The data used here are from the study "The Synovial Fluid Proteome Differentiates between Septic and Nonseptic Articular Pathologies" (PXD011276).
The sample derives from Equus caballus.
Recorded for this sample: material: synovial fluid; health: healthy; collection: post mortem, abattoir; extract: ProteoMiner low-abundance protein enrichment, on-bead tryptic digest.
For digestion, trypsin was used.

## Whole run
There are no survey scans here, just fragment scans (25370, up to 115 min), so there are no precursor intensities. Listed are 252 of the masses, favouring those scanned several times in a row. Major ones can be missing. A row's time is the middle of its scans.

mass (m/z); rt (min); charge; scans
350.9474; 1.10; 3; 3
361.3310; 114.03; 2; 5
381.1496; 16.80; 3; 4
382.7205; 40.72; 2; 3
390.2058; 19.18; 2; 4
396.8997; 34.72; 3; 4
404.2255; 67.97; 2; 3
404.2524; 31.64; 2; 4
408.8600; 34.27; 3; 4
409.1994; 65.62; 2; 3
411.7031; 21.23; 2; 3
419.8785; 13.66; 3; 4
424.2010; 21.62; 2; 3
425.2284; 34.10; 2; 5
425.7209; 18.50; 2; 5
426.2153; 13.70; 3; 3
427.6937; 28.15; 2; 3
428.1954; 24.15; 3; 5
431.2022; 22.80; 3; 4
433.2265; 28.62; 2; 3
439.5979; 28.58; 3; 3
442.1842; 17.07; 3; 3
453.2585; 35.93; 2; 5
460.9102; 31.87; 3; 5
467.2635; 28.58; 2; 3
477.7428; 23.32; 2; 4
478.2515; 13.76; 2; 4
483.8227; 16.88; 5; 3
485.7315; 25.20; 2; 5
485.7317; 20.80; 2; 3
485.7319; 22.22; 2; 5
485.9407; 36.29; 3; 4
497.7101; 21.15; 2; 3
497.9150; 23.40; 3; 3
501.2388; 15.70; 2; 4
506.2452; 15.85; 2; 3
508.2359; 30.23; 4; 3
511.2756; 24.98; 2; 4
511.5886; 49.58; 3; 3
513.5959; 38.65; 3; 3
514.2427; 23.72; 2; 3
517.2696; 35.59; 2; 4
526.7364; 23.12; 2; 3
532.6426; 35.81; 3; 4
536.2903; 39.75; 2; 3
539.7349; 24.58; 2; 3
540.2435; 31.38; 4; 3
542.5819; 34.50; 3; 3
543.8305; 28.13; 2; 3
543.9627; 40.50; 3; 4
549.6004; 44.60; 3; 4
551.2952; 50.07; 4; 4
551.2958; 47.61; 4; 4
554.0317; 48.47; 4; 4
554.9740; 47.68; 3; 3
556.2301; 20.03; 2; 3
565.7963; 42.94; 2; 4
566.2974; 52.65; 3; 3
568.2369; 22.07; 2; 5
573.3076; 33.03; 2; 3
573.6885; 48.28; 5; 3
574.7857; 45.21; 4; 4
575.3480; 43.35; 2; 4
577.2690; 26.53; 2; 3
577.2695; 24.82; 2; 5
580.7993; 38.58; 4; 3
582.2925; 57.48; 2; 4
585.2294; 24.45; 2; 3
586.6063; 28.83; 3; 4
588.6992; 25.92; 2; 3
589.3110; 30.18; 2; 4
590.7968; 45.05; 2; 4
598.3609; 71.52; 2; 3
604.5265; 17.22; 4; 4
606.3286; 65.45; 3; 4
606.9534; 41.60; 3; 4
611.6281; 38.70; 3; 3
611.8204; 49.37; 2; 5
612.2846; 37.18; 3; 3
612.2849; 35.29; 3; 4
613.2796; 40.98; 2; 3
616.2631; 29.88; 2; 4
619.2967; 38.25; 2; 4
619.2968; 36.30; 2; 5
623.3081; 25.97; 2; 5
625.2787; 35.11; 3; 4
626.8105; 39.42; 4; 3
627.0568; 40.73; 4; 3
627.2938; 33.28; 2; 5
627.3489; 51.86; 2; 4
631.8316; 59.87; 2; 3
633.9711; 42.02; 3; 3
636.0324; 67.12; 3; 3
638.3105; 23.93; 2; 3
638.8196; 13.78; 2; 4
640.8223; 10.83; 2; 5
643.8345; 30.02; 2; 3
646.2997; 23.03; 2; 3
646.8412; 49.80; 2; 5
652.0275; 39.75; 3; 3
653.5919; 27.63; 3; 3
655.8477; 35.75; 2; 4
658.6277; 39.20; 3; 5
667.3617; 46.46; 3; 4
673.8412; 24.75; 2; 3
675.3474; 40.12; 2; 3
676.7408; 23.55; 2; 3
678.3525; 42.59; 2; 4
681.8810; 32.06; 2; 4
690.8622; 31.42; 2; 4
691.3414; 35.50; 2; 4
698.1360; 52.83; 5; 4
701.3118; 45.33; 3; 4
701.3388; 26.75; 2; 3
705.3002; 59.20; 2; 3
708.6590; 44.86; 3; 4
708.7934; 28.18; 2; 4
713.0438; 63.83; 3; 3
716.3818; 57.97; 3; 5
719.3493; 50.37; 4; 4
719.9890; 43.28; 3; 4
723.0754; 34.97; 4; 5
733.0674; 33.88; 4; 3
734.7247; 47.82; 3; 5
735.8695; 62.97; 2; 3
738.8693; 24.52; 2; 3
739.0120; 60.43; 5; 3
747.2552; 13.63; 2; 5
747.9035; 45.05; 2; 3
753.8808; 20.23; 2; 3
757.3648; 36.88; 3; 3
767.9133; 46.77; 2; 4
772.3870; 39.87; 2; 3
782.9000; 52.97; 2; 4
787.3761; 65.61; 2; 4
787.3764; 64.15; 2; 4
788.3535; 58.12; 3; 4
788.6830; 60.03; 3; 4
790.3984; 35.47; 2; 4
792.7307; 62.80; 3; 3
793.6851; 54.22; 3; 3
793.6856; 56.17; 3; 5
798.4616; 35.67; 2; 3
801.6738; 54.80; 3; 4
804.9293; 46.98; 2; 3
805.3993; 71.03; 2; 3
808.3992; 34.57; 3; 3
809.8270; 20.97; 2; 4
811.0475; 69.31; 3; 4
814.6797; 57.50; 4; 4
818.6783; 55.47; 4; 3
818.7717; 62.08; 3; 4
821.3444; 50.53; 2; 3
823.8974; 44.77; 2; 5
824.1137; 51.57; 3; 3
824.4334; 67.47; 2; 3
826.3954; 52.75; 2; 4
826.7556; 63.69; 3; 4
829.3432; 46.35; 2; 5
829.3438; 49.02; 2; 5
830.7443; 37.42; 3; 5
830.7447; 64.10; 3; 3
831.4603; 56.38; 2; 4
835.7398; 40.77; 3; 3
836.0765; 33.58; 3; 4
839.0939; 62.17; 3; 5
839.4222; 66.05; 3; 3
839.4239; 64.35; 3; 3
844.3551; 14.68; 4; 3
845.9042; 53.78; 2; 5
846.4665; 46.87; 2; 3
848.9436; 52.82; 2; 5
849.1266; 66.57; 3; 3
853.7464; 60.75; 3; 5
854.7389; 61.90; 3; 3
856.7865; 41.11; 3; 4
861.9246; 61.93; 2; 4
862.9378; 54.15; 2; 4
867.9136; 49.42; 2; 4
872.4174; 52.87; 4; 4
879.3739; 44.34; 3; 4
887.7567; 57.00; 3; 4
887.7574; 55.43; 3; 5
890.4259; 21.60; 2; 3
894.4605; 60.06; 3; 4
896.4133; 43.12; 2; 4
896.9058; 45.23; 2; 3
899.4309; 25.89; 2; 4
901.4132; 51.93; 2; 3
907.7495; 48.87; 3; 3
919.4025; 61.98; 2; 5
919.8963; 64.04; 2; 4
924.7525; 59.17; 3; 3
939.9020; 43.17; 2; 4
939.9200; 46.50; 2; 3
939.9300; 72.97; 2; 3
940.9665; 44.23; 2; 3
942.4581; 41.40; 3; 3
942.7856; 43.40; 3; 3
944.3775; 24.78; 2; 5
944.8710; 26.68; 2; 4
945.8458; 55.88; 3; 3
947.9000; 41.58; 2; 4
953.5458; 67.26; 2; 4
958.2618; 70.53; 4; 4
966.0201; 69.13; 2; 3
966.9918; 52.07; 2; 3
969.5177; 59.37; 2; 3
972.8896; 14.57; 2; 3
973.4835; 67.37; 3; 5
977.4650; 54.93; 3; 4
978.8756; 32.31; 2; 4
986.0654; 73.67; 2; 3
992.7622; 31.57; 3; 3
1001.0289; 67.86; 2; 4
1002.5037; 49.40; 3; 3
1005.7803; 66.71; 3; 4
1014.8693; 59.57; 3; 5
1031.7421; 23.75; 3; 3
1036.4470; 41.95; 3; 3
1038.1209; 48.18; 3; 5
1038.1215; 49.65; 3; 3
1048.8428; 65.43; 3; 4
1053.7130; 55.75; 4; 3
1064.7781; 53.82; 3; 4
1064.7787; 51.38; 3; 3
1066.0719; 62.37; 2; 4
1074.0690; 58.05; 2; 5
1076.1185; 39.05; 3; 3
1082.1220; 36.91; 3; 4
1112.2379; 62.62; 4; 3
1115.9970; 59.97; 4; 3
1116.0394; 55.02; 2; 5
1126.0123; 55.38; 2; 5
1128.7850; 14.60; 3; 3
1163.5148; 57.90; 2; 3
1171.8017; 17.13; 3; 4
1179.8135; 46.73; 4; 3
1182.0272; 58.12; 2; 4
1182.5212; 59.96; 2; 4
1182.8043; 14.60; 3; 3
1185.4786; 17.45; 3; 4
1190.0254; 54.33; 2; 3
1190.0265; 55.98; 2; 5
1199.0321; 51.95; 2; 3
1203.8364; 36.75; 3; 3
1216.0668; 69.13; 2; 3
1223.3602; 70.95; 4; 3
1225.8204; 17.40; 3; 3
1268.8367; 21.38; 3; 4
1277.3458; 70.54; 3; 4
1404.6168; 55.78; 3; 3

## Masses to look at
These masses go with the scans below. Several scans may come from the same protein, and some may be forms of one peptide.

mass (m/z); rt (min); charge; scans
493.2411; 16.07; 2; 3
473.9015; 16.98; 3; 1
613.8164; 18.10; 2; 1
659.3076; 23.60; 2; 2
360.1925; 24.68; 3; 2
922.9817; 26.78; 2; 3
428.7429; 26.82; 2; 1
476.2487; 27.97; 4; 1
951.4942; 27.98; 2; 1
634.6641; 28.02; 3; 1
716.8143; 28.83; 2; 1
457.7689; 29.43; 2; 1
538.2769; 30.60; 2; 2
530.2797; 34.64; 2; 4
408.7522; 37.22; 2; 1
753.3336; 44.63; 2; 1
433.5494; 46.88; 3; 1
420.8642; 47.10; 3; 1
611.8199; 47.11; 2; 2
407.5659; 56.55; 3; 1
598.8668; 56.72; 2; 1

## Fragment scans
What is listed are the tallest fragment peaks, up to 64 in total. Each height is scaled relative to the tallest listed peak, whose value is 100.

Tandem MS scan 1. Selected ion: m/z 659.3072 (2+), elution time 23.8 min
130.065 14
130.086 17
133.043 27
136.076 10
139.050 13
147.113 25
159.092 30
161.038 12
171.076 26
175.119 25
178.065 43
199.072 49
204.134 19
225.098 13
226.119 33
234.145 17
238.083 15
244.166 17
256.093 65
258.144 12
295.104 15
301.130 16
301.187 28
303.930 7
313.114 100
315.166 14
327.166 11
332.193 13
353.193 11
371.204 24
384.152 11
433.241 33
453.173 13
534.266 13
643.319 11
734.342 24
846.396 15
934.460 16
Labelled peaks:
130.09: y1-NH3
136.08: imm(Y)
147.11: y1
171.08: a2
199.07: b2
225.10: int HS
234.15: y2
238.08: b3-H2O
256.09: b3
295.10: b4-H2O
301.13: int YH
313.11: b4
353.19: y3-H2O
371.20: y3
384.15: b5
453.17: b6-H2O
534.27: y4
734.34: y6
934.46: y8
Assignment: (+26.02)-DGGGASLAEYHSK
Est. probability: 0.90
Source protein: Apolipoprotein A-I (APOA1, A0A9L0RR06)

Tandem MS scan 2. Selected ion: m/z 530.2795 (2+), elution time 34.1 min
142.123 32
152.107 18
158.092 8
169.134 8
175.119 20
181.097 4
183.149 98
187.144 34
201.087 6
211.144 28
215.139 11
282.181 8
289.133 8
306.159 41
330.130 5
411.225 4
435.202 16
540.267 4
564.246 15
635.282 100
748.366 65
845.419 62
Labelled peaks:
158.09: y1-NH3
175.12: y1
183.15: int PL-CO
187.14: a2
201.09: int AE
211.14: int PL
215.14: b2
282.18: int PLA
289.13: y2-NH3
306.16: y2
330.13: int AEE
411.23: int PLAE
435.20: y3
540.27: int PLAEE
564.25: y4
635.28: y5
748.37: y6
845.42: y7
Assignment: LTPLAEEMR
Est. probability: 0.99
Source protein: Apolipoprotein A-I (APOA1, A0A9L0RR06)

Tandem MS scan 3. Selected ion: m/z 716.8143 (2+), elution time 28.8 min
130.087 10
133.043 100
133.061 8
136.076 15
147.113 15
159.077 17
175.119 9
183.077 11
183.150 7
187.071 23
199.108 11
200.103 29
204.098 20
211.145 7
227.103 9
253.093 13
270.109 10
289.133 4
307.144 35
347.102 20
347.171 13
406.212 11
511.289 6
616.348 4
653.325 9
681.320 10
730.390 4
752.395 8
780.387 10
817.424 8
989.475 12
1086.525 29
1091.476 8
Labelled peaks:
130.09: y1-NH3
133.04: imm(C(cam))
147.11: y1
159.08: a2
187.07: b2
270.11: int PGD
289.13: y2-H2O
307.14: y2
347.10: b3
406.21: y3
616.35: y5
730.39: y7
817.42: y8
989.48: y10
1086.53: y11
Assignment: DAC(+57.02)PGDSGGPLVC(+57.02)K
Est. probability: 0.99
Source protein: Granzyme K (GZMK, F6UJH8)

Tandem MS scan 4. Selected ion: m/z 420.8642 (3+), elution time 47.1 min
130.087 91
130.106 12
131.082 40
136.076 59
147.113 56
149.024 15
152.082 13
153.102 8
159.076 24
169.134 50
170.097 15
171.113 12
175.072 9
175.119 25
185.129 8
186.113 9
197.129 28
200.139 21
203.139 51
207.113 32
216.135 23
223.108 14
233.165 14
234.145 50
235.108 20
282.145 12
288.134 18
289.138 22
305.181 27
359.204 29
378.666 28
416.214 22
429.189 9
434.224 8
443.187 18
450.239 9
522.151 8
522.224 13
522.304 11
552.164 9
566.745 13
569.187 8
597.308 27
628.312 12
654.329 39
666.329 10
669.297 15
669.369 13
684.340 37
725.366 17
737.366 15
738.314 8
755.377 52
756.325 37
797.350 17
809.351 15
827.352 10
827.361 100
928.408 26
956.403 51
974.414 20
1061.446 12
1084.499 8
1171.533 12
Labelled peaks:
130.09: y1-NH3
131.08: a2
147.11: y1
159.08: b2
216.14: y2-H2O
234.15: y2
288.13: b3-H2O
305.18: y3
416.21: y4-H2O
434.22: y4
569.19: y5-H2O
809.35: b8-H2O
827.36: b8
928.41: a9
956.40: b9
1084.50: y10-H2O
1171.53: y11-H2O
Assignment: ASFLAAIDEASK with a calcium ion in place of two protons (+37.947 Da); the site is not settled
Est. probability: 0.40
Source protein: Apolipoprotein A-I (APOA1, A0A9L0RR06), if the peptide is right

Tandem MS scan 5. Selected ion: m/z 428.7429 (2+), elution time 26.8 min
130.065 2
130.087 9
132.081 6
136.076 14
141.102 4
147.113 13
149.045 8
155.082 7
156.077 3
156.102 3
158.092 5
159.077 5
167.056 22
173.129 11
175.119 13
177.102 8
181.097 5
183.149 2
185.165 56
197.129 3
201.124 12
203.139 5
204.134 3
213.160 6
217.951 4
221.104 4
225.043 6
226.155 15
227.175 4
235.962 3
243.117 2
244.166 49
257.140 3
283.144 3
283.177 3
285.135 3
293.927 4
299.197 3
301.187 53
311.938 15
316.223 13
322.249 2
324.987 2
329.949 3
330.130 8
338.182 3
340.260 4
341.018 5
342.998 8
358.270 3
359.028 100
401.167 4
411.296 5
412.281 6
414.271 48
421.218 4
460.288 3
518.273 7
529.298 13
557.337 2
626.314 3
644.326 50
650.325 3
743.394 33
Labelled peaks:
130.09: y1-NH3
147.11: y1
155.08: int GP
185.17: a2
213.16: b2
226.16: y2-H2O
244.17: y2
283.18: y3-H2O
301.19: y3
330.13: int VDD
401.17: int DDLG
414.27: y4
529.30: y5
626.31: y6-H2O
644.33: y6
743.39: y7
Assignment: IVDDLGPK
Est. probability: 0.99
Source protein: Inter-alpha-trypsin inhibitor heavy chain 4 (ITIH4, A0A3Q2H3F6)

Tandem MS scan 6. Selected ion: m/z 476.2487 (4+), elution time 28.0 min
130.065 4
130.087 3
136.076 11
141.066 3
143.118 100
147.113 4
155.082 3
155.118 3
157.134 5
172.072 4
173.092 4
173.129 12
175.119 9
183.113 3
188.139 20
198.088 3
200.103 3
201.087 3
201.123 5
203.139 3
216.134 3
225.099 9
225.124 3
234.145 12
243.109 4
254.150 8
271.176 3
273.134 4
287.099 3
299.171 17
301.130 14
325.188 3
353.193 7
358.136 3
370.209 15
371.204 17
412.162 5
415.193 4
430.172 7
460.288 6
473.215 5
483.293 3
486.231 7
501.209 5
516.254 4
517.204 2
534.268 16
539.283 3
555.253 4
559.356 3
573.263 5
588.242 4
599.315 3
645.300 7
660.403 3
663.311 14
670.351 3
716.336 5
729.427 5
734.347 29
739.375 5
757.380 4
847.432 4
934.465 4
Compared with scan 1, the neutral mass is about 584.37 Da heavier. The peaks in common include that scan's y1, y2, y3, y4, y6 and y8.
Labelled peaks:
130.09: y1-NH3
136.08: imm(Y)
143.12: a1
147.11: y1
172.07: int GGG
173.09: int AE-CO
173.13: int SL-CO
183.11: int SL-H2O
200.10: int QA
201.09: int AE
201.12: int SL
216.13: y2-H2O
225.10: int HS
234.15: y2
243.11: int GGGA
271.18: a2
273.13: int YH-CO
287.10: int DGGG
299.17: b2
301.13: int YH
353.19: y3-H2O
370.21: b3
371.20: y3
412.16: int EYH-H2O
430.17: int EYH
483.29: b4
501.21: int AEYH
516.25: y4-H2O
517.20: int EYHS
534.27: y4
645.30: y5-H2O
663.31: y5
716.34: y6-H2O
734.35: y6
757.38: b15-H2O++
847.43: y7
934.47: y8
Assignment: (+57.02)-LQALKDGGGASLAEYHSK
Est. probability: 0.75
Source protein: Apolipoprotein A-I (APOA1, A0A9L0RR06), if the peptide is right

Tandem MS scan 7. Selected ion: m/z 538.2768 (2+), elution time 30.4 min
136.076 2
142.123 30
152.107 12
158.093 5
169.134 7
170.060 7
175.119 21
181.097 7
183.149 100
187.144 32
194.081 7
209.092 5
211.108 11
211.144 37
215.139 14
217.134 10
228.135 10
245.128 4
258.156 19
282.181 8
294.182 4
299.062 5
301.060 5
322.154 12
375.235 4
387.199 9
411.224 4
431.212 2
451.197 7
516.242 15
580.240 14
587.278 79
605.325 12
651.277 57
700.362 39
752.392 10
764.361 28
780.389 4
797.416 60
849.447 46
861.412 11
Compared with scan 2, this peptide measures about 15.99 Da heavier. The peaks in common include that scan's b2 and y1. Shifted by that mass: scan 2's y2 to 322.15, y3 to 451.20, y4 to 580.24, y5 to 651.28, y6 to 764.36.
Labelled peaks:
158.09: y1-NH3
175.12: y1
187.14: a2
215.14: b2
258.16: y2-CH4SO
282.18: int PLA
294.18: b3-H2O
322.15: y2
387.20: y3-CH4SO
411.22: int PLAE
431.21: y7++
451.20: y3
516.24: y4-CH4SO
580.24: y4
587.28: y5-CH4SO
651.28: y5
700.36: y6-CH4SO
764.36: y6
797.42: y7-CH4SO
861.41: y7
Assignment: LTPLAEEM(+15.99)R
Est. probability: 0.99
Source protein: Apolipoprotein A-I (APOA1, A0A9L0RR06)
Another precursor seems to contribute: VQPFTETVR/2 at m/z 538.79, with b2 228.14, y3 375.24, y5 605.33, y6 752.39, y7 849.45

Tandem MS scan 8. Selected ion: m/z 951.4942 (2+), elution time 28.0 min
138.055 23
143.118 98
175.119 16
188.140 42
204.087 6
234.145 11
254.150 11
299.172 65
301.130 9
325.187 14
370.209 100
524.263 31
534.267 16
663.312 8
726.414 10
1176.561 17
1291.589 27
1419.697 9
Labelled peaks:
143.12: a1
234.15: y2
299.17: b2
301.13: int YH
370.21: b3
534.27: y4
663.31: y5
726.41: b6
1176.56: y12
1291.59: y13
1419.70: y14
Assignment: (+57.02)-LQALKDGGGASLAEYHSK
Est. probability: 0.40
Source protein: Apolipoprotein A-I (APOA1, A0A9L0RR06), if the peptide is right

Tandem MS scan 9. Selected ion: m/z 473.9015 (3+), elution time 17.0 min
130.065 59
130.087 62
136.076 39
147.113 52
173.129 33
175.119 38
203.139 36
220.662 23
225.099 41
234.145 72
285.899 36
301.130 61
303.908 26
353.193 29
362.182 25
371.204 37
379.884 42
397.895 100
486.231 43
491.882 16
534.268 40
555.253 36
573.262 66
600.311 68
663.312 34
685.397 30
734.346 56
Against scan 1, the neutral mass is about 102.08 Da heavier. Recurring here: that scan's y1, y2, y3, y4 and y6. Moved by the same mass: scan 1's b5 to 486.23 (b6 here).
Labelled peaks:
130.09: y1-NH3
136.08: imm(Y)
147.11: y1
225.10: int HS
234.15: y2
301.13: int YH
353.19: y3-H2O
371.20: y3
486.23: b6
534.27: y4
555.25: b7-H2O
573.26: b7
663.31: y5
734.35: y6
Assignment: KDGGGASLAEYHSK
Est. probability: 0.99
Source protein: Apolipoprotein A-I (APOA1, A0A9L0RR06)

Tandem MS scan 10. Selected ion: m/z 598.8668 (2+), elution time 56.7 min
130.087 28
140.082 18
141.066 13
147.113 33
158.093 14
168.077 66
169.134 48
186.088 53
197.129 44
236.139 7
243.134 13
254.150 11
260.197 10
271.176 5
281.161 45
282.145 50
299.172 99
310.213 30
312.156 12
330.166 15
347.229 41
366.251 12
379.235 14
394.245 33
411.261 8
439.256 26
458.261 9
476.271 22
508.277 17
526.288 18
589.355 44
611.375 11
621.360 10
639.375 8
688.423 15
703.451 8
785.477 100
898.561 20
Labelled peaks:
130.09: y1-NH3
147.11: y1
158.09: a2
168.08: b2-H2O
169.13: int PV-CO
186.09: b2
197.13: int PV
243.13: int LE
260.20: y2
271.18: a3
281.16: b3-H2O
282.15: b3-NH3
299.17: b3
310.21: int LPV
312.16: int LES-H2O
330.17: int LES
347.23: y3
394.25: b4-H2O
439.26: int PVLE
458.26: y4-H2O
476.27: y4
526.29: int PVLES
589.36: y5
639.38: int PVLESL
688.42: y6
703.45: b7-H2O
785.48: y7
898.56: y8
Assignment: QGLLPVLESLK
Est. probability: 0.99
Source protein: Apolipoprotein A-I (APOA1, A0A9L0RR06)

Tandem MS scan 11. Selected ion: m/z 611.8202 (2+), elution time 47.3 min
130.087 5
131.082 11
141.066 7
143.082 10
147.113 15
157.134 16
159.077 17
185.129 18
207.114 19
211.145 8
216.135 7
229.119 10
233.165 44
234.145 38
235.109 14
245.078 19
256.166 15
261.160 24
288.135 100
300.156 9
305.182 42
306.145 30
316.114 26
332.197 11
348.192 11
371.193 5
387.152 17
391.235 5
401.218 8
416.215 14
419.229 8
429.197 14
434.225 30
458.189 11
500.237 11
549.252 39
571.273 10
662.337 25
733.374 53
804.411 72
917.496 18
Labelled peaks:
130.09: y1-NH3
131.08: a2
141.07: b2-H2O
143.08: int AA
147.11: y1
157.13: int LA-CO
159.08: b2
185.13: int LA
207.11: int SF-CO
216.14: y2-H2O
229.12: int ID
233.17: int FL-CO
234.15: y2
235.11: int SF
245.08: int DE
256.17: int LAA
261.16: int FL
288.14: b3-H2O
300.16: int AID
305.18: y3
306.15: b3
316.11: int DEA
332.20: int FLA
348.19: int SFL
371.19: int AAID
391.24: a4
401.22: b4-H2O
416.22: y4-H2O
419.23: b4
429.20: int AIDE
434.23: y4
549.25: y5
662.34: y6
733.37: y7
804.41: y8
917.50: y9
Assignment: ASFLAAIDEASK
Est. probability: 0.99
Source protein: Apolipoprotein A-I (APOA1, A0A9L0RR06)

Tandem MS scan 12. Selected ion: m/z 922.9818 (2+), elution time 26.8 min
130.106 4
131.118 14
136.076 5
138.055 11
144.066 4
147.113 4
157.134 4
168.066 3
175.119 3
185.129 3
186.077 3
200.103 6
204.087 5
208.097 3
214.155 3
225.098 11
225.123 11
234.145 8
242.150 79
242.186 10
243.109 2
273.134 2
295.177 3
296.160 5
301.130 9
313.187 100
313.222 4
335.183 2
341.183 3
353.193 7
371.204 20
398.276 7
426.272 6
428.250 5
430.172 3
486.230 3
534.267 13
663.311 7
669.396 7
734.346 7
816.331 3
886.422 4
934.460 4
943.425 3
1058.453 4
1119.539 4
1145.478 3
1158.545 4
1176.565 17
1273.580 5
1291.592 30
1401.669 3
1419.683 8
Against scan 9, this peptide measures about 425.27 Da heavier. The peaks in common include that scan's y1, y2, y3, y4, y5 and y6.
Labelled peaks:
136.08: imm(Y)
147.11: y1
157.13: int AL-CO
185.13: int AL
200.10: int QA
214.16: a2
225.10: int HS
225.12: b2-NH3
234.15: y2
242.15: b2
242.19: int LK
243.11: int GGGA
273.13: int YH-CO
295.18: b3-H2O
296.16: b3-NH3
301.13: int YH
313.19: b3
313.22: int ALK
353.19: y3-H2O
371.20: y3
398.28: a4
426.27: b4
428.25: int ALKD
430.17: int EYH
534.27: y4
663.31: y5
669.40: b6
734.35: y6
934.46: y8
1119.54: y11
1158.55: y12-H2O
1176.57: y12
1273.58: y13-H2O
1291.59: y13
1401.67: y14-H2O
1419.68: y14
Assignment: LQALKDGGGASLAEYHSK
Est. probability: 0.99
Source protein: Apolipoprotein A-I (APOA1, A0A9L0RR06)

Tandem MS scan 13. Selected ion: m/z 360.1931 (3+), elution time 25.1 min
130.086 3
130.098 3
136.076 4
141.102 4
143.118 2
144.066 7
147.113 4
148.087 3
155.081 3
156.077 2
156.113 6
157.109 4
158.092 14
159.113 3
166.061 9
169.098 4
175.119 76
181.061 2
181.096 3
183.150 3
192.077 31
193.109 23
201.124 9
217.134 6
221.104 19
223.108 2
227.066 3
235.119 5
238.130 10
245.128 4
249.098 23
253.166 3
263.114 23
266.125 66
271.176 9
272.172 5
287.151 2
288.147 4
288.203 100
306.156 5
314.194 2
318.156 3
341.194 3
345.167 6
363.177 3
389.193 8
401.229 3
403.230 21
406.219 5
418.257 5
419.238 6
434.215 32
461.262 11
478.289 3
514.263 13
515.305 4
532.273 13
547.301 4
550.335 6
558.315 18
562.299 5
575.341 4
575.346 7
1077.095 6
Labelled peaks:
141.10: int PA-CO
157.11: y1-H2O
158.09: y1-NH3
169.10: int PA
175.12: y1
235.12: int HP
238.13: a2
266.13: b2
271.18: y2-NH3
288.20: y2
306.16: int HPA
345.17: b3-H2O
363.18: b3
403.23: y3
406.22: a4
419.24: int HPAL
434.22: b4
514.26: y4-H2O
532.27: y4
547.30: b5
Assignment: (+57.02)-AHPALEDLR
Est. probability: 0.50
Not ruled out: AH(+57.02)PALEDLR, 0.25
Localization is not certain.
Source protein: Apolipoprotein A-I (APOA1, A0A9L0RR06), if the peptide is right

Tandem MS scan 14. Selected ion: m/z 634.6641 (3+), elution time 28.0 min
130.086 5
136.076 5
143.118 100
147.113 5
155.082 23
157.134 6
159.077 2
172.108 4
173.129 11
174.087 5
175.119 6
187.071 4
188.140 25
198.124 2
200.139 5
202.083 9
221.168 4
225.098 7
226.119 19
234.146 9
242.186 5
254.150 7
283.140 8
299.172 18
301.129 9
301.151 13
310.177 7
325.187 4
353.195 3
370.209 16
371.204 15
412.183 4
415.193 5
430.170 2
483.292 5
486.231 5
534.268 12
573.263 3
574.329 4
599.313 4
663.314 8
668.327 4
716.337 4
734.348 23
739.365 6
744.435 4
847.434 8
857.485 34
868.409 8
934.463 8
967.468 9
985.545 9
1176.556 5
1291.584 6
Compared with scan 12, the neutral mass is about 57.02 Da heavier. Shared peaks include that scan's y2, y3, y4, y5, y6, y8, y12 and y13. Moved by the same mass: that scan's b2 to 299.17, b3 to 370.21, b4 to 483.29.
Labelled peaks:
130.09: y1-NH3
136.08: imm(Y)
143.12: a1
147.11: y1
159.08: int AS
225.10: int HS
234.15: y2
242.19: int LK
299.17: b2
301.13: int YH
301.15: int KDG
353.20: y3-H2O
370.21: b3
371.20: y3
430.17: int EYH
483.29: b4
534.27: y4
663.31: y5
716.34: y6-H2O
734.35: y6
847.43: y7
934.46: y8
1176.56: y12
1291.58: y13
Assignment: (+57.02)-LQALKDGGGASLAEYHSK
Est. probability: 0.75
Source protein: Apolipoprotein A-I (APOA1, A0A9L0RR06), if the peptide is right

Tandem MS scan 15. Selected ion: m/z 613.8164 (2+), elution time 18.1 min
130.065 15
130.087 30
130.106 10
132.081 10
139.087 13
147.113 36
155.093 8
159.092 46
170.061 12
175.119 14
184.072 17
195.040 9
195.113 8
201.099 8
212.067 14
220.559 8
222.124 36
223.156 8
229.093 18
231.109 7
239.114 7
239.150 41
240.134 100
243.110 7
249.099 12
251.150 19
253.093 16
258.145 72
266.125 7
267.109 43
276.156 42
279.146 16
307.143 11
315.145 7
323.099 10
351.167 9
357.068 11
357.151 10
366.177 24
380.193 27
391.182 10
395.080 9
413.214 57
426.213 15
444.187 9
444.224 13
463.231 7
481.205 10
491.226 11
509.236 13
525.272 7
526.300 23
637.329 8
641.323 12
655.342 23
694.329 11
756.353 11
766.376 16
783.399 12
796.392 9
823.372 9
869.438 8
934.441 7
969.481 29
Labelled peaks:
130.09: y1-NH3
147.11: y1
159.09: imm(W)
223.16: int LH-CO
239.11: int HE-CO
240.13: b2-H2O
249.10: int HE-H2O
251.15: int LH
258.15: b2
267.11: int HE
276.16: y2
315.15: int WQ
351.17: b5++
380.19: int ELH
413.21: y3
426.21: b3-H2O
444.19: int WQE
444.22: b3
509.24: int ELHE
526.30: y4
637.33: y5-H2O
655.34: y5
766.38: y6-NH3
783.40: y6
796.39: b6-H2O
934.44: b7-NH3
969.48: y7
Assignment: Q(+0.98)KWQELHEK
Est. probability: 0.85
Source protein: Apolipoprotein A-I (APOA1, A0A9L0RR06)

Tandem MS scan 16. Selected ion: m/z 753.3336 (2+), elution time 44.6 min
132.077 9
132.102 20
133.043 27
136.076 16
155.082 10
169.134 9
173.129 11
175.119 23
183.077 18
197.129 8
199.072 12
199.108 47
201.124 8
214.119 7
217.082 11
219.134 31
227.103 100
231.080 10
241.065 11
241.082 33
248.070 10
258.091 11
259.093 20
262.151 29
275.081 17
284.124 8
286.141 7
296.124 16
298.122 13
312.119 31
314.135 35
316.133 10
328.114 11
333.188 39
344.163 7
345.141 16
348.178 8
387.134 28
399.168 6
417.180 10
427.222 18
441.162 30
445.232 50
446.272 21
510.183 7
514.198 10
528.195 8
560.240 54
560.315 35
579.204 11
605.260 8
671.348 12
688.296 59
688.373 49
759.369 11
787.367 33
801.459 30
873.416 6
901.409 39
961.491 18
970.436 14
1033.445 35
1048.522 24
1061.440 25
Labelled peaks:
132.10: y1
133.04: imm(C(cam))
201.12: y2-H2O
219.13: y2
231.08: b2-H2O
296.12: int PES-H2O
314.14: int PES
344.16: b3-H2O
348.18: y3
387.13: int C(+57.02)PE
427.22: y4-H2O
445.23: y4
560.24: b5
605.26: y5
688.30: b6
759.37: a7
787.37: b7
873.42: a8
901.41: b8
1033.45: a9
1061.44: b9
Assignment: M(+15.99)TITD(-18.01)QVNC(+57.02)PESL
Est. probability: 0.50
Not ruled out: M(+15.99)T(-18.01)ITDQVNC(+57.02)PESL, 0.25; M(+15.99)TIT(-18.01)DQVNC(+57.02)PESL, 0.15
Localization is not certain.
Source protein: Apolipoprotein D (APOD, A0A9L0SZP4)

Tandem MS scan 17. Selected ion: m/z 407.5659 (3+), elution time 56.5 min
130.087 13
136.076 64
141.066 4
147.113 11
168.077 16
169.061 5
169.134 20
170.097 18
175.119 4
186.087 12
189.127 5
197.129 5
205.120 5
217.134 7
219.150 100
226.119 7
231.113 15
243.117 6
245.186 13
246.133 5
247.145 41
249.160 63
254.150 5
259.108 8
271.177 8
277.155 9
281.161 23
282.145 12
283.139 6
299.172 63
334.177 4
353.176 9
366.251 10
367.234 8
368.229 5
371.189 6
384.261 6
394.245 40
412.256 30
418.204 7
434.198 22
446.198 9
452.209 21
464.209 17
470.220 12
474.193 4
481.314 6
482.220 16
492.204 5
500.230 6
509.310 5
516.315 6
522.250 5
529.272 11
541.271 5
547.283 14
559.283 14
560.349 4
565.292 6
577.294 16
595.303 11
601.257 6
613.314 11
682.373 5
Compared with scan 10, this peptide measures about 23.96 Da heavier. Shared peaks include scan 10's b2, b3 and y1. Moved by the same mass: scan 10's y4 to 500.23, y5 to 613.31.
Labelled peaks:
130.09: y1-NH3
147.11: y1
168.08: b2-H2O
169.06: b2-NH3
186.09: b2
271.18: a3
281.16: b3-H2O
282.15: b3-NH3
299.17: b3
384.26: a4
394.25: b4-H2O
412.26: b4
481.31: a5
482.22: y4-H2O
500.23: y4
509.31: b5
595.30: y5-H2O
613.31: y5
Assignment: QGLLPVLESLK plus an aluminium ion in place of three protons (+23.958 Da), site not determined
Est. probability: 0.90
Source protein: Apolipoprotein A-I (APOA1, A0A9L0RR06)

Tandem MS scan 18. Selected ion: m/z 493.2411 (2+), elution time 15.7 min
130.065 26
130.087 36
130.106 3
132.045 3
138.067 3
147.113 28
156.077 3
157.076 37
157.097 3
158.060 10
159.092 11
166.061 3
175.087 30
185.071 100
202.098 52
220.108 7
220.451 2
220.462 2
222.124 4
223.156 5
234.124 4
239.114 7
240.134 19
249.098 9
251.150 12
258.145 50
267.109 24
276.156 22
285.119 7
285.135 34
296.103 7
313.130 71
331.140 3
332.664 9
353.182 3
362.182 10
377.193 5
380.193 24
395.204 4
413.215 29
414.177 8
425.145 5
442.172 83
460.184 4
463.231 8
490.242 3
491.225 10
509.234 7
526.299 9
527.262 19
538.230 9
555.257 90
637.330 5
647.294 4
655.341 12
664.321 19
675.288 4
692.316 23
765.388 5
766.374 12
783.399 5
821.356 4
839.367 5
Relative to scan 15, this peptide measures about 241.15 Da lighter. Shared peaks include that scan's y1, y2, y3, y4, y5 and y6.
Labelled peaks:
130.09: y1-NH3
147.11: y1
159.09: imm(W)
175.09: a1
223.16: int LH-CO
239.11: int HE-CO
249.10: int HE-H2O
251.15: int LH
258.15: y2-H2O
267.11: int HE
276.16: y2
313.13: b2-H2O
331.14: b2
362.18: int ELH-H2O
380.19: int ELH
395.20: y3-H2O
413.22: y3
442.17: b3-H2O
460.18: b3
509.23: int ELHE
526.30: y4
555.26: b4-H2O
637.33: y5-H2O
655.34: y5
692.32: b5-H2O
765.39: y6-H2O
766.37: y6-NH3
783.40: y6
821.36: b6-H2O
839.37: b6
Assignment: W(+15.99)QELHEK
Est. probability: 0.90
Source protein: Apolipoprotein A-I (APOA1, A0A9L0RR06)

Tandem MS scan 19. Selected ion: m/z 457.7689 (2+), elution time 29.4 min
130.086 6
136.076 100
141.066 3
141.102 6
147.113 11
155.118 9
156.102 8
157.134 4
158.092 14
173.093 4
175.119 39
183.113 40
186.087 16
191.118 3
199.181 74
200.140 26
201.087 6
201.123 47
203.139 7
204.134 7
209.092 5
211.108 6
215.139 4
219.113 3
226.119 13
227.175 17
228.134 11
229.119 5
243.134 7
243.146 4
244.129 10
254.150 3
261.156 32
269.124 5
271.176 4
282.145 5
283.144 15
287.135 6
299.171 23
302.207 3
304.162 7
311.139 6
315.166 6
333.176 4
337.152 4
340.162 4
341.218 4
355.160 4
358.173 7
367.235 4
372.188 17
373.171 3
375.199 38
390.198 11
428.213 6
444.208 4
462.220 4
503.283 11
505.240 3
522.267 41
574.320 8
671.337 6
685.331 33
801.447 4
Labelled peaks:
130.09: y1-NH3
147.11: y1
199.18: a2
227.18: b2
243.15: y2-H2O
244.13: y2-NH3
261.16: y2
299.17: int LNA
341.22: b3
372.19: y3-H2O
373.17: y3-NH3
390.20: y3
428.21: int NALE
503.28: y4
574.32: y5
671.34: y6-NH3
801.45: y7
Assignment: LLNALENK
Est. probability: 0.99
Source protein: Procollagen C-endopeptidase enhancer 2 (PCOLCE2, A0A5F5PKQ8)

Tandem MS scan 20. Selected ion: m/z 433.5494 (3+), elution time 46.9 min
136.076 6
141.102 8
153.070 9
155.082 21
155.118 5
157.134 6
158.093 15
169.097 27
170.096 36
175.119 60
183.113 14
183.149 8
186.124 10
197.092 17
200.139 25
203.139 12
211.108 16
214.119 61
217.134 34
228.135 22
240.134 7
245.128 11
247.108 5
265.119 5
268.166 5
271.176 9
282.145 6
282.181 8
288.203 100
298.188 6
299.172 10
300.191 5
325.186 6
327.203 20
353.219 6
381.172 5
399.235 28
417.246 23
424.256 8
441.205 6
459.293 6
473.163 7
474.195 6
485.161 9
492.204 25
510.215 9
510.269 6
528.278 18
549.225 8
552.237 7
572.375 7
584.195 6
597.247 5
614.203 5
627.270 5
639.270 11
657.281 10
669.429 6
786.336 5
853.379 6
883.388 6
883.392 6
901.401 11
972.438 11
Labelled peaks:
141.10: int AP-CO
158.09: y1-NH3
169.10: int AP
175.12: y1
186.12: a2
197.09: b2-NH3
200.14: int NL-CO
214.12: b2
217.13: int PF-CO
228.14: int NL
245.13: int PF
271.18: y2-NH3
282.18: int LAP
288.20: y2
299.17: int NLA
327.20: b3
399.24: y3-H2O
417.25: y3
485.16: int PFSE(+23.96)
552.24: y4-H2O
614.20: int PFSE(+23.96)E
639.27: y5-H2O
657.28: y5
786.34: y6-H2O
883.39: y7-H2O
901.40: y7
972.44: y8
Assignment: VNLAPFSEELR, carrying an aluminium ion in place of three protons (+23.958 Da) at an undetermined site
Est. probability: 0.90
Source protein: Apolipoprotein A-I (APOA1, A0A9L0RR06)

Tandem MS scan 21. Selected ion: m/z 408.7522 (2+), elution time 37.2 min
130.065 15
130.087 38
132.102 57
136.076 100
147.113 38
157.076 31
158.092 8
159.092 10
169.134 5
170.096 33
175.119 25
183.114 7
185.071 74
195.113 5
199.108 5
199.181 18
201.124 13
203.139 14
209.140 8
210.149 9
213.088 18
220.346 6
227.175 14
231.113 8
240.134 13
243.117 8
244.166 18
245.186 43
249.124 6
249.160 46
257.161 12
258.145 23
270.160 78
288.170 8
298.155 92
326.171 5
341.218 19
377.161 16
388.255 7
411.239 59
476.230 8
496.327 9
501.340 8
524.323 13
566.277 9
Labelled peaks: no ion series assigned
Assignment: unidentified

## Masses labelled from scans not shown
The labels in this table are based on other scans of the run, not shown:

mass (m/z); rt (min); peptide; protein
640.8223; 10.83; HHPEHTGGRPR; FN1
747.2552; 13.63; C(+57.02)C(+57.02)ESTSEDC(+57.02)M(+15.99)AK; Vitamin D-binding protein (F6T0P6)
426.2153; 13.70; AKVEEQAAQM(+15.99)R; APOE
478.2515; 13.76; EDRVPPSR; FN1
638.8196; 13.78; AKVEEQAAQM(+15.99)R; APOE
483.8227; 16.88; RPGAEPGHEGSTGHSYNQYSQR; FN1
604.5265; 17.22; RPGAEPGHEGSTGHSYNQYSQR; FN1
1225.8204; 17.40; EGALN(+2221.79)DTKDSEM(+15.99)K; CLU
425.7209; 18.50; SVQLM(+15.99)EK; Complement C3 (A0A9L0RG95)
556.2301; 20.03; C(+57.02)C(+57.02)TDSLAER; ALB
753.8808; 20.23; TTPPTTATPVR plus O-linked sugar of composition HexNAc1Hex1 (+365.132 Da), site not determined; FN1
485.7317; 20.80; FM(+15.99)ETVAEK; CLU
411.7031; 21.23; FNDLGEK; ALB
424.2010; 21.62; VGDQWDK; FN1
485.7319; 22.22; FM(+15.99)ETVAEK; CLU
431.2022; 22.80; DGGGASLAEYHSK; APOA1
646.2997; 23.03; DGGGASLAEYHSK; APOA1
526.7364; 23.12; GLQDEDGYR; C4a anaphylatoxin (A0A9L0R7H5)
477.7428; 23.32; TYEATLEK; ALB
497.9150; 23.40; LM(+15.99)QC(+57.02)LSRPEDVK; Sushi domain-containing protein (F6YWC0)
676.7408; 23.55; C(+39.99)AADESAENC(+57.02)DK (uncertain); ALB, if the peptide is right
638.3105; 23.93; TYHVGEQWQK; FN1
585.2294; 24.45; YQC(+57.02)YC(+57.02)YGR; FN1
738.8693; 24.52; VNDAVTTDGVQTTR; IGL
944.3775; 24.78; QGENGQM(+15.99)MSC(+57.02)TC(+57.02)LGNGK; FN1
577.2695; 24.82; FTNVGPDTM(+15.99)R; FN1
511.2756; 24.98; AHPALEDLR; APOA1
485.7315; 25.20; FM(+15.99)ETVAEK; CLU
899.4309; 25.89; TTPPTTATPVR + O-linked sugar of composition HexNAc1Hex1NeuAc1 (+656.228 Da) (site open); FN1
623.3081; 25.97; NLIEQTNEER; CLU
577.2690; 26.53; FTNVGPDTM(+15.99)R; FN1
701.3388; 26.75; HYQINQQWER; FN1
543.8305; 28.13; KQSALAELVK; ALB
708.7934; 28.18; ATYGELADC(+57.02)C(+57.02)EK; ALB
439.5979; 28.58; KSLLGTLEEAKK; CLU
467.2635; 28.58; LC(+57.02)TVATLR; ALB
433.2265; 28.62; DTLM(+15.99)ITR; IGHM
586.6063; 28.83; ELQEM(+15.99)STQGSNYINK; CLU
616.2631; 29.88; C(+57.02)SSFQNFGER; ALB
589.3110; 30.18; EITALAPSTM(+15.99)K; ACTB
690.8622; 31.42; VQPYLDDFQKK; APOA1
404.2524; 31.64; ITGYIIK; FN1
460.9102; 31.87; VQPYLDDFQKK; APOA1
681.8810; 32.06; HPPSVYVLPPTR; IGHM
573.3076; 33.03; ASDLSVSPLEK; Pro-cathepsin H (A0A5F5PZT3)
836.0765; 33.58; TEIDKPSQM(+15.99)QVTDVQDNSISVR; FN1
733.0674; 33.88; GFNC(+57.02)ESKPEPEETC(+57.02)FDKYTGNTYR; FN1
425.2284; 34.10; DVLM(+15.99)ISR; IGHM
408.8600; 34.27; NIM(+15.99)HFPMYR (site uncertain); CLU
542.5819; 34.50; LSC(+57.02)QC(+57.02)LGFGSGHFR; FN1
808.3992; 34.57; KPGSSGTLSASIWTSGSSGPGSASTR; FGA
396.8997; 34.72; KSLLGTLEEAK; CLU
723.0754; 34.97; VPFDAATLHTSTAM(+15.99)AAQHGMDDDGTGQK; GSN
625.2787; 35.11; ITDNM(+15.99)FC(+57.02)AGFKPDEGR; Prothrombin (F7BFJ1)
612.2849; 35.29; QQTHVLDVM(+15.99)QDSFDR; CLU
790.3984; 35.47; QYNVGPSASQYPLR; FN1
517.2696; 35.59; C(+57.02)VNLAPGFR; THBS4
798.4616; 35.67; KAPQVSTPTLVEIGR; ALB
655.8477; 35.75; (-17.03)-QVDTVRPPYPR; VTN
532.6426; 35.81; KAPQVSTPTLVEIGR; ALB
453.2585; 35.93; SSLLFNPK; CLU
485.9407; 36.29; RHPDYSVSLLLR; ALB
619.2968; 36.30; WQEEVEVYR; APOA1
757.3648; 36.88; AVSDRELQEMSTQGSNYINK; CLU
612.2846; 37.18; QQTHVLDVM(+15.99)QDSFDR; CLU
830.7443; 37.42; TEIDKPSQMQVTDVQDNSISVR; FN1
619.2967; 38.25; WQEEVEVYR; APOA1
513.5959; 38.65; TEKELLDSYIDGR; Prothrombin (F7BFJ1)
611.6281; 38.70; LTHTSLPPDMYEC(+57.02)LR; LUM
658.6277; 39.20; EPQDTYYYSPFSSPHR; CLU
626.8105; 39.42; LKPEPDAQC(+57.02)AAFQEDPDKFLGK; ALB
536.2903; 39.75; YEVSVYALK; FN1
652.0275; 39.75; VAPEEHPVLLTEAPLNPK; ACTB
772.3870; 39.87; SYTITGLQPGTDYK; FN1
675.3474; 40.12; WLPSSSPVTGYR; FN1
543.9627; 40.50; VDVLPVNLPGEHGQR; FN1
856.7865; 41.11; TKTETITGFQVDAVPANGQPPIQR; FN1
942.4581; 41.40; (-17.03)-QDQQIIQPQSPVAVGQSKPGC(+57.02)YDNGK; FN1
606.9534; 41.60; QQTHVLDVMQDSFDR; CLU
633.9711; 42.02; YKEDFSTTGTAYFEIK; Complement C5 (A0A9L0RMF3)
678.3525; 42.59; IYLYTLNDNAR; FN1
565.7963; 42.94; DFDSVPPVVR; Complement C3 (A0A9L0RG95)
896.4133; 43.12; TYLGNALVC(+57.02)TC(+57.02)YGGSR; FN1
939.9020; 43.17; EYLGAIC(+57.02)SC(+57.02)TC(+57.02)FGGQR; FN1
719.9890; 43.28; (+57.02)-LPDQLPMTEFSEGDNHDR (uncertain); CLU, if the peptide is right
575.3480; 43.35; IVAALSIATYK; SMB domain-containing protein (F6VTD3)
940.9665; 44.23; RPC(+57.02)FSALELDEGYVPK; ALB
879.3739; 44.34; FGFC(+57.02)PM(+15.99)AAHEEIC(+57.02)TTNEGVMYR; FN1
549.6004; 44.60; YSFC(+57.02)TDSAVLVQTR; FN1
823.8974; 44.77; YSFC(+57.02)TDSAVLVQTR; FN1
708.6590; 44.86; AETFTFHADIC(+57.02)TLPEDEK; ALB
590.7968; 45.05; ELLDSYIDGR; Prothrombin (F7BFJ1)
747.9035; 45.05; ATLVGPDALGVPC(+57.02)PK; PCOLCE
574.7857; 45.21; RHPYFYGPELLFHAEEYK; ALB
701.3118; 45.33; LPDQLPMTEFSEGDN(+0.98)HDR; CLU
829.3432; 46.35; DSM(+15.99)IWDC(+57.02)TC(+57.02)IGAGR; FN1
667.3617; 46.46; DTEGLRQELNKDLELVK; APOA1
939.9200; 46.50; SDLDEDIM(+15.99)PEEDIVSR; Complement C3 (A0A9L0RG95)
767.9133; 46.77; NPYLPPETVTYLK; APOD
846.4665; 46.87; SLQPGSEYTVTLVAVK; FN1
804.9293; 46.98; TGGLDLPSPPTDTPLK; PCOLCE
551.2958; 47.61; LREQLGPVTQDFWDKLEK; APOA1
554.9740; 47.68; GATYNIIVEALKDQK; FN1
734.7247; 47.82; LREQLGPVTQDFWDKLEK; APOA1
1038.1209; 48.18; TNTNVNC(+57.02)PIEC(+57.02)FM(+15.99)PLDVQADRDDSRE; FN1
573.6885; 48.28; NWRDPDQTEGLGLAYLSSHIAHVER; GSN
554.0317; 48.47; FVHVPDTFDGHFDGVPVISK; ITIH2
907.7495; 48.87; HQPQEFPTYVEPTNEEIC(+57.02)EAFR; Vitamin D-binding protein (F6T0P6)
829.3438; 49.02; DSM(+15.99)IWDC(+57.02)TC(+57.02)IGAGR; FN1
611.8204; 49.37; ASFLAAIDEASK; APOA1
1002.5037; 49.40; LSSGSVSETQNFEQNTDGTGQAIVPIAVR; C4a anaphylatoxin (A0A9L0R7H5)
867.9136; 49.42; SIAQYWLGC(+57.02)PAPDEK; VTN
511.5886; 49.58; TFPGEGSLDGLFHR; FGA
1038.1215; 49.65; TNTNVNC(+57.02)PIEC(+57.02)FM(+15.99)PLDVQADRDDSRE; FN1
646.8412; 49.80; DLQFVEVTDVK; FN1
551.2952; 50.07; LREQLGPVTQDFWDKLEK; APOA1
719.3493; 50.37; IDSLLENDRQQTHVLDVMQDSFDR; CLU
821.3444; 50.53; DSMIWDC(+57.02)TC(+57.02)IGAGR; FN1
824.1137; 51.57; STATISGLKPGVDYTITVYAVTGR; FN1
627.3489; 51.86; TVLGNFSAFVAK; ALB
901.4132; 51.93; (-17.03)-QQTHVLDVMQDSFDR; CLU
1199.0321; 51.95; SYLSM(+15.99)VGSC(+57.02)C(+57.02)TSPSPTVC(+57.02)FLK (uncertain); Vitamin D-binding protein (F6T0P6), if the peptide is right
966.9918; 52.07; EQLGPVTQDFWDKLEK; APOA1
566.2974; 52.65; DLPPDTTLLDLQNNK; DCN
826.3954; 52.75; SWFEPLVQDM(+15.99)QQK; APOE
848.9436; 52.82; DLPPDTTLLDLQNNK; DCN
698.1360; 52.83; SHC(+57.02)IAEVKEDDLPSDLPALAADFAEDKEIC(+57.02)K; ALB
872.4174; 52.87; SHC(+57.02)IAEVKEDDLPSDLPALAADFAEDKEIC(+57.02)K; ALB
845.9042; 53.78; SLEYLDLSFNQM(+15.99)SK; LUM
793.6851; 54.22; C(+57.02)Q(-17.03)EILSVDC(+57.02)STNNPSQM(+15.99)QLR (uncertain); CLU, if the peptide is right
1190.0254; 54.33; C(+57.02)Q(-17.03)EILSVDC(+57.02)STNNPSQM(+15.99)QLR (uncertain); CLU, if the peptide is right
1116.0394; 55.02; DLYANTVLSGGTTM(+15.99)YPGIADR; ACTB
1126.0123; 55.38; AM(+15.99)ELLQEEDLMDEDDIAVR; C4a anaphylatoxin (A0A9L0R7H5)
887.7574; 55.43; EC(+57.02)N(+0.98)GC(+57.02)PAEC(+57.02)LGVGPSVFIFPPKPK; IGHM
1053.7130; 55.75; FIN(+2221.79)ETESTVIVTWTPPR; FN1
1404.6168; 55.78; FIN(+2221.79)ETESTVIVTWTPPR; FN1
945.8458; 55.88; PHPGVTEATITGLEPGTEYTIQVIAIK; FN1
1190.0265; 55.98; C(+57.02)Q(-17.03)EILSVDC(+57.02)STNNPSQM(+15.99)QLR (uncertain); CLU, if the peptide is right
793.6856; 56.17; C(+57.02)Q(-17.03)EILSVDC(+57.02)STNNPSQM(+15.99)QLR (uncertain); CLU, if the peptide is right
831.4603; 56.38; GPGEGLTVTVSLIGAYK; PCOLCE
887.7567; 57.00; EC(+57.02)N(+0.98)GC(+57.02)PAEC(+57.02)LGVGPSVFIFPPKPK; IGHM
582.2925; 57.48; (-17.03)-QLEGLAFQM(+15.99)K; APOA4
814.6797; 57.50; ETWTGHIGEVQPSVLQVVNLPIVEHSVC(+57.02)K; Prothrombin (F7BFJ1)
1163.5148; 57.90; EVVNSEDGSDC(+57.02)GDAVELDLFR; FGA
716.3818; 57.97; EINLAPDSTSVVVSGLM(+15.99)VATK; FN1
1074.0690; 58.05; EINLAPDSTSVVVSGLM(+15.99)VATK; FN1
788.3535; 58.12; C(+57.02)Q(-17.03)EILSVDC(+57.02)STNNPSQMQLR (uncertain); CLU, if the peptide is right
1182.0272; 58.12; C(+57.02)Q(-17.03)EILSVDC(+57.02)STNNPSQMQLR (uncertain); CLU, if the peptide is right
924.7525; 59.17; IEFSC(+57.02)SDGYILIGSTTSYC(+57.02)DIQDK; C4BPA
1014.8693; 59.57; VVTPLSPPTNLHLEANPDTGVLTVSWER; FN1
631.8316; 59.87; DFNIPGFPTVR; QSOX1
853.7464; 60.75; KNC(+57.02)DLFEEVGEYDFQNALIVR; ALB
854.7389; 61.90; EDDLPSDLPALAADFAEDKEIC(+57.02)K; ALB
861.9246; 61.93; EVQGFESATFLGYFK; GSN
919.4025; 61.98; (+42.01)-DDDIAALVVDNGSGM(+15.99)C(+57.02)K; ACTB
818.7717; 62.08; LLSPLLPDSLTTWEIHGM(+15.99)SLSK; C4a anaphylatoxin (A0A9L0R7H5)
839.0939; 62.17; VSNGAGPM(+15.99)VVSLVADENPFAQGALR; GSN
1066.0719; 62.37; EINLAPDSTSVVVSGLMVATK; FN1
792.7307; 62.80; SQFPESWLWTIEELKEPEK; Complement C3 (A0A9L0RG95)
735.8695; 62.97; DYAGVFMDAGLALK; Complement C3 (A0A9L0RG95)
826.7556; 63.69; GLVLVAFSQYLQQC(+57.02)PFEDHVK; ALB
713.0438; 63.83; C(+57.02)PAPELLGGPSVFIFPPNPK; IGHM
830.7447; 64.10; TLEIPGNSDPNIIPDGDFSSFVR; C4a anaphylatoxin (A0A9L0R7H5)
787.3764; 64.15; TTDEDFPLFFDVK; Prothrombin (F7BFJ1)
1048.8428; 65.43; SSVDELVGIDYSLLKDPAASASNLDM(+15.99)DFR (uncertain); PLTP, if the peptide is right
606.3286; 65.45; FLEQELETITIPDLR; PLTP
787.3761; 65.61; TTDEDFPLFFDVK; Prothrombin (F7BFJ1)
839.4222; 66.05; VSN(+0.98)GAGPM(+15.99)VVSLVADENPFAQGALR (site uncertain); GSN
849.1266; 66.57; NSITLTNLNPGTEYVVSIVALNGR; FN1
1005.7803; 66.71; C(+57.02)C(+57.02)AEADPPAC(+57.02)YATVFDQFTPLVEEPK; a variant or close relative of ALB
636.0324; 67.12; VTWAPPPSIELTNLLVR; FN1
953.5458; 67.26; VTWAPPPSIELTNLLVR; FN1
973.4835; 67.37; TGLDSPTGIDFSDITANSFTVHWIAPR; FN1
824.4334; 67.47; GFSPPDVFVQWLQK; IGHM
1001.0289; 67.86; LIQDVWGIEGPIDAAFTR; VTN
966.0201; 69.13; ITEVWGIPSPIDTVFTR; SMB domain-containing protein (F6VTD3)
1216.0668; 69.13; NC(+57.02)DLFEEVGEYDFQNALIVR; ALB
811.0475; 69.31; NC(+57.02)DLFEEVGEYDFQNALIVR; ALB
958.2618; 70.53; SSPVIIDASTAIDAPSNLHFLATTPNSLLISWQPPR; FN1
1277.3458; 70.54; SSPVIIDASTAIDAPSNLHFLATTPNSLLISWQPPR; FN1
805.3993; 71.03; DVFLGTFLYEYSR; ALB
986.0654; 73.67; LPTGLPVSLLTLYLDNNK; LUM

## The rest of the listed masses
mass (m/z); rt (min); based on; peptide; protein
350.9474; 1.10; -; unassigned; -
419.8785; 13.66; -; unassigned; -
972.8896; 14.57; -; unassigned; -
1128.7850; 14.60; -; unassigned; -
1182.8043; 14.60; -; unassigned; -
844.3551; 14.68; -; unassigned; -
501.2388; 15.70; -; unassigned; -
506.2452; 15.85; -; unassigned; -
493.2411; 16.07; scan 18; W(+15.99)QELHEK; APOA1
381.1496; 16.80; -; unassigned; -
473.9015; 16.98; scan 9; KDGGGASLAEYHSK; APOA1
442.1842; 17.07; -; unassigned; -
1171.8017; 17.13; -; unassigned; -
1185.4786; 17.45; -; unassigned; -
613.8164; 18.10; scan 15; Q(+0.98)KWQELHEK; APOA1
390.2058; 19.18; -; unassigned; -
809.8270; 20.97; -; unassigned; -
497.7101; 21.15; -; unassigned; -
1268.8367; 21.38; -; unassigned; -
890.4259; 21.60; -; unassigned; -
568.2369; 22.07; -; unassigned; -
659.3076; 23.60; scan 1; (+26.02)-DGGGASLAEYHSK; APOA1
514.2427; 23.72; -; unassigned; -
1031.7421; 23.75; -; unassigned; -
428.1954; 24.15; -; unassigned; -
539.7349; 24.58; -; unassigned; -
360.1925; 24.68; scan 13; (+57.02)-AHPALEDLR (only a guess); APOA1, if the peptide is right
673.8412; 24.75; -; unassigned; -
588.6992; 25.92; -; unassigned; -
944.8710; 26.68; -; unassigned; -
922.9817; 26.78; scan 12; LQALKDGGGASLAEYHSK; APOA1
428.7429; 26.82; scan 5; IVDDLGPK; ITIH4
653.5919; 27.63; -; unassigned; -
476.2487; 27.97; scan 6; (+57.02)-LQALKDGGGASLAEYHSK (uncertain); APOA1, if the peptide is right
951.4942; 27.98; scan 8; (+57.02)-LQALKDGGGASLAEYHSK (only a guess); APOA1, if the peptide is right
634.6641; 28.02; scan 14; (+57.02)-LQALKDGGGASLAEYHSK (uncertain); APOA1, if the peptide is right
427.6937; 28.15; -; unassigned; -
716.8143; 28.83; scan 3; DAC(+57.02)PGDSGGPLVC(+57.02)K; GZMK
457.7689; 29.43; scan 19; LLNALENK; PCOLCE2
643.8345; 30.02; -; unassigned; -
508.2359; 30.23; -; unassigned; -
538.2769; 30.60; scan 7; LTPLAEEM(+15.99)R; APOA1
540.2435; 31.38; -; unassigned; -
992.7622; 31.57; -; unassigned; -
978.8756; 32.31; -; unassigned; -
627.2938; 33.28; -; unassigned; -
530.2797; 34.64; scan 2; LTPLAEEMR; APOA1
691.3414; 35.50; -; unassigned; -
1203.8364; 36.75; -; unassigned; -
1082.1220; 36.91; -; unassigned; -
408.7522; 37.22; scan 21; unassigned; -
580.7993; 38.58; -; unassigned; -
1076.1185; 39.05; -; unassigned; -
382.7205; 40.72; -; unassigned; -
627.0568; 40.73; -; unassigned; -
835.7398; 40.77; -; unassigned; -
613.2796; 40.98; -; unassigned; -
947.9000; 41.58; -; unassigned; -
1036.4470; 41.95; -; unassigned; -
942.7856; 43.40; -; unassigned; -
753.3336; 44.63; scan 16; M(+15.99)TITD(-18.01)QVNC(+57.02)PESL (site uncertain); APOD
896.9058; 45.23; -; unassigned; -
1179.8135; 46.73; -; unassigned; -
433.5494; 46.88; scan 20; VNLAPFSEELR with an aluminium ion in place of three protons (+23.958 Da); the site is not settled; APOA1
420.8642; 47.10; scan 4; ASFLAAIDEASK plus a calcium ion in place of two protons (+37.947 Da), site not determined (only a guess); APOA1, if the peptide is right
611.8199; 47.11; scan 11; ASFLAAIDEASK; APOA1
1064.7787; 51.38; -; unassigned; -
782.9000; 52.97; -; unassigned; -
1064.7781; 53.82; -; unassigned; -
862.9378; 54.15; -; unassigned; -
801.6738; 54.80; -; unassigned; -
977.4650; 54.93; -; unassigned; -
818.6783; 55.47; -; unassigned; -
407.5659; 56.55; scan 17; QGLLPVLESLK with an aluminium ion in place of three protons (+23.958 Da); the site is not settled; APOA1
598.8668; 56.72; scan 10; QGLLPVLESLK; APOA1
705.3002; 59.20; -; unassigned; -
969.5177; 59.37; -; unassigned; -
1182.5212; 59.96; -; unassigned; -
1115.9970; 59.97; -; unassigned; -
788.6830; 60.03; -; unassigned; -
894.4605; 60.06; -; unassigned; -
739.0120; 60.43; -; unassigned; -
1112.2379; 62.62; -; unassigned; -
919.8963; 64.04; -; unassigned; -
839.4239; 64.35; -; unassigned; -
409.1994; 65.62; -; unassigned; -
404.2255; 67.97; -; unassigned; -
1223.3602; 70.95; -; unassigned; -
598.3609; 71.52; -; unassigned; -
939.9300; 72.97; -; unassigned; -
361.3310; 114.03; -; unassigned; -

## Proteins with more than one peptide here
- Scans 1, 2, 7, 9, 10, 11, 12, 15, 17, 18 and 20: 9 peptides of Apolipoprotein A-I (APOA1, A0A9L0RR06). These scans cover residues 140-157, 169-179, 186-203 and 224-246 of its 251 residues. Scans 4, 6, 8, 13 and 14 may belong here too.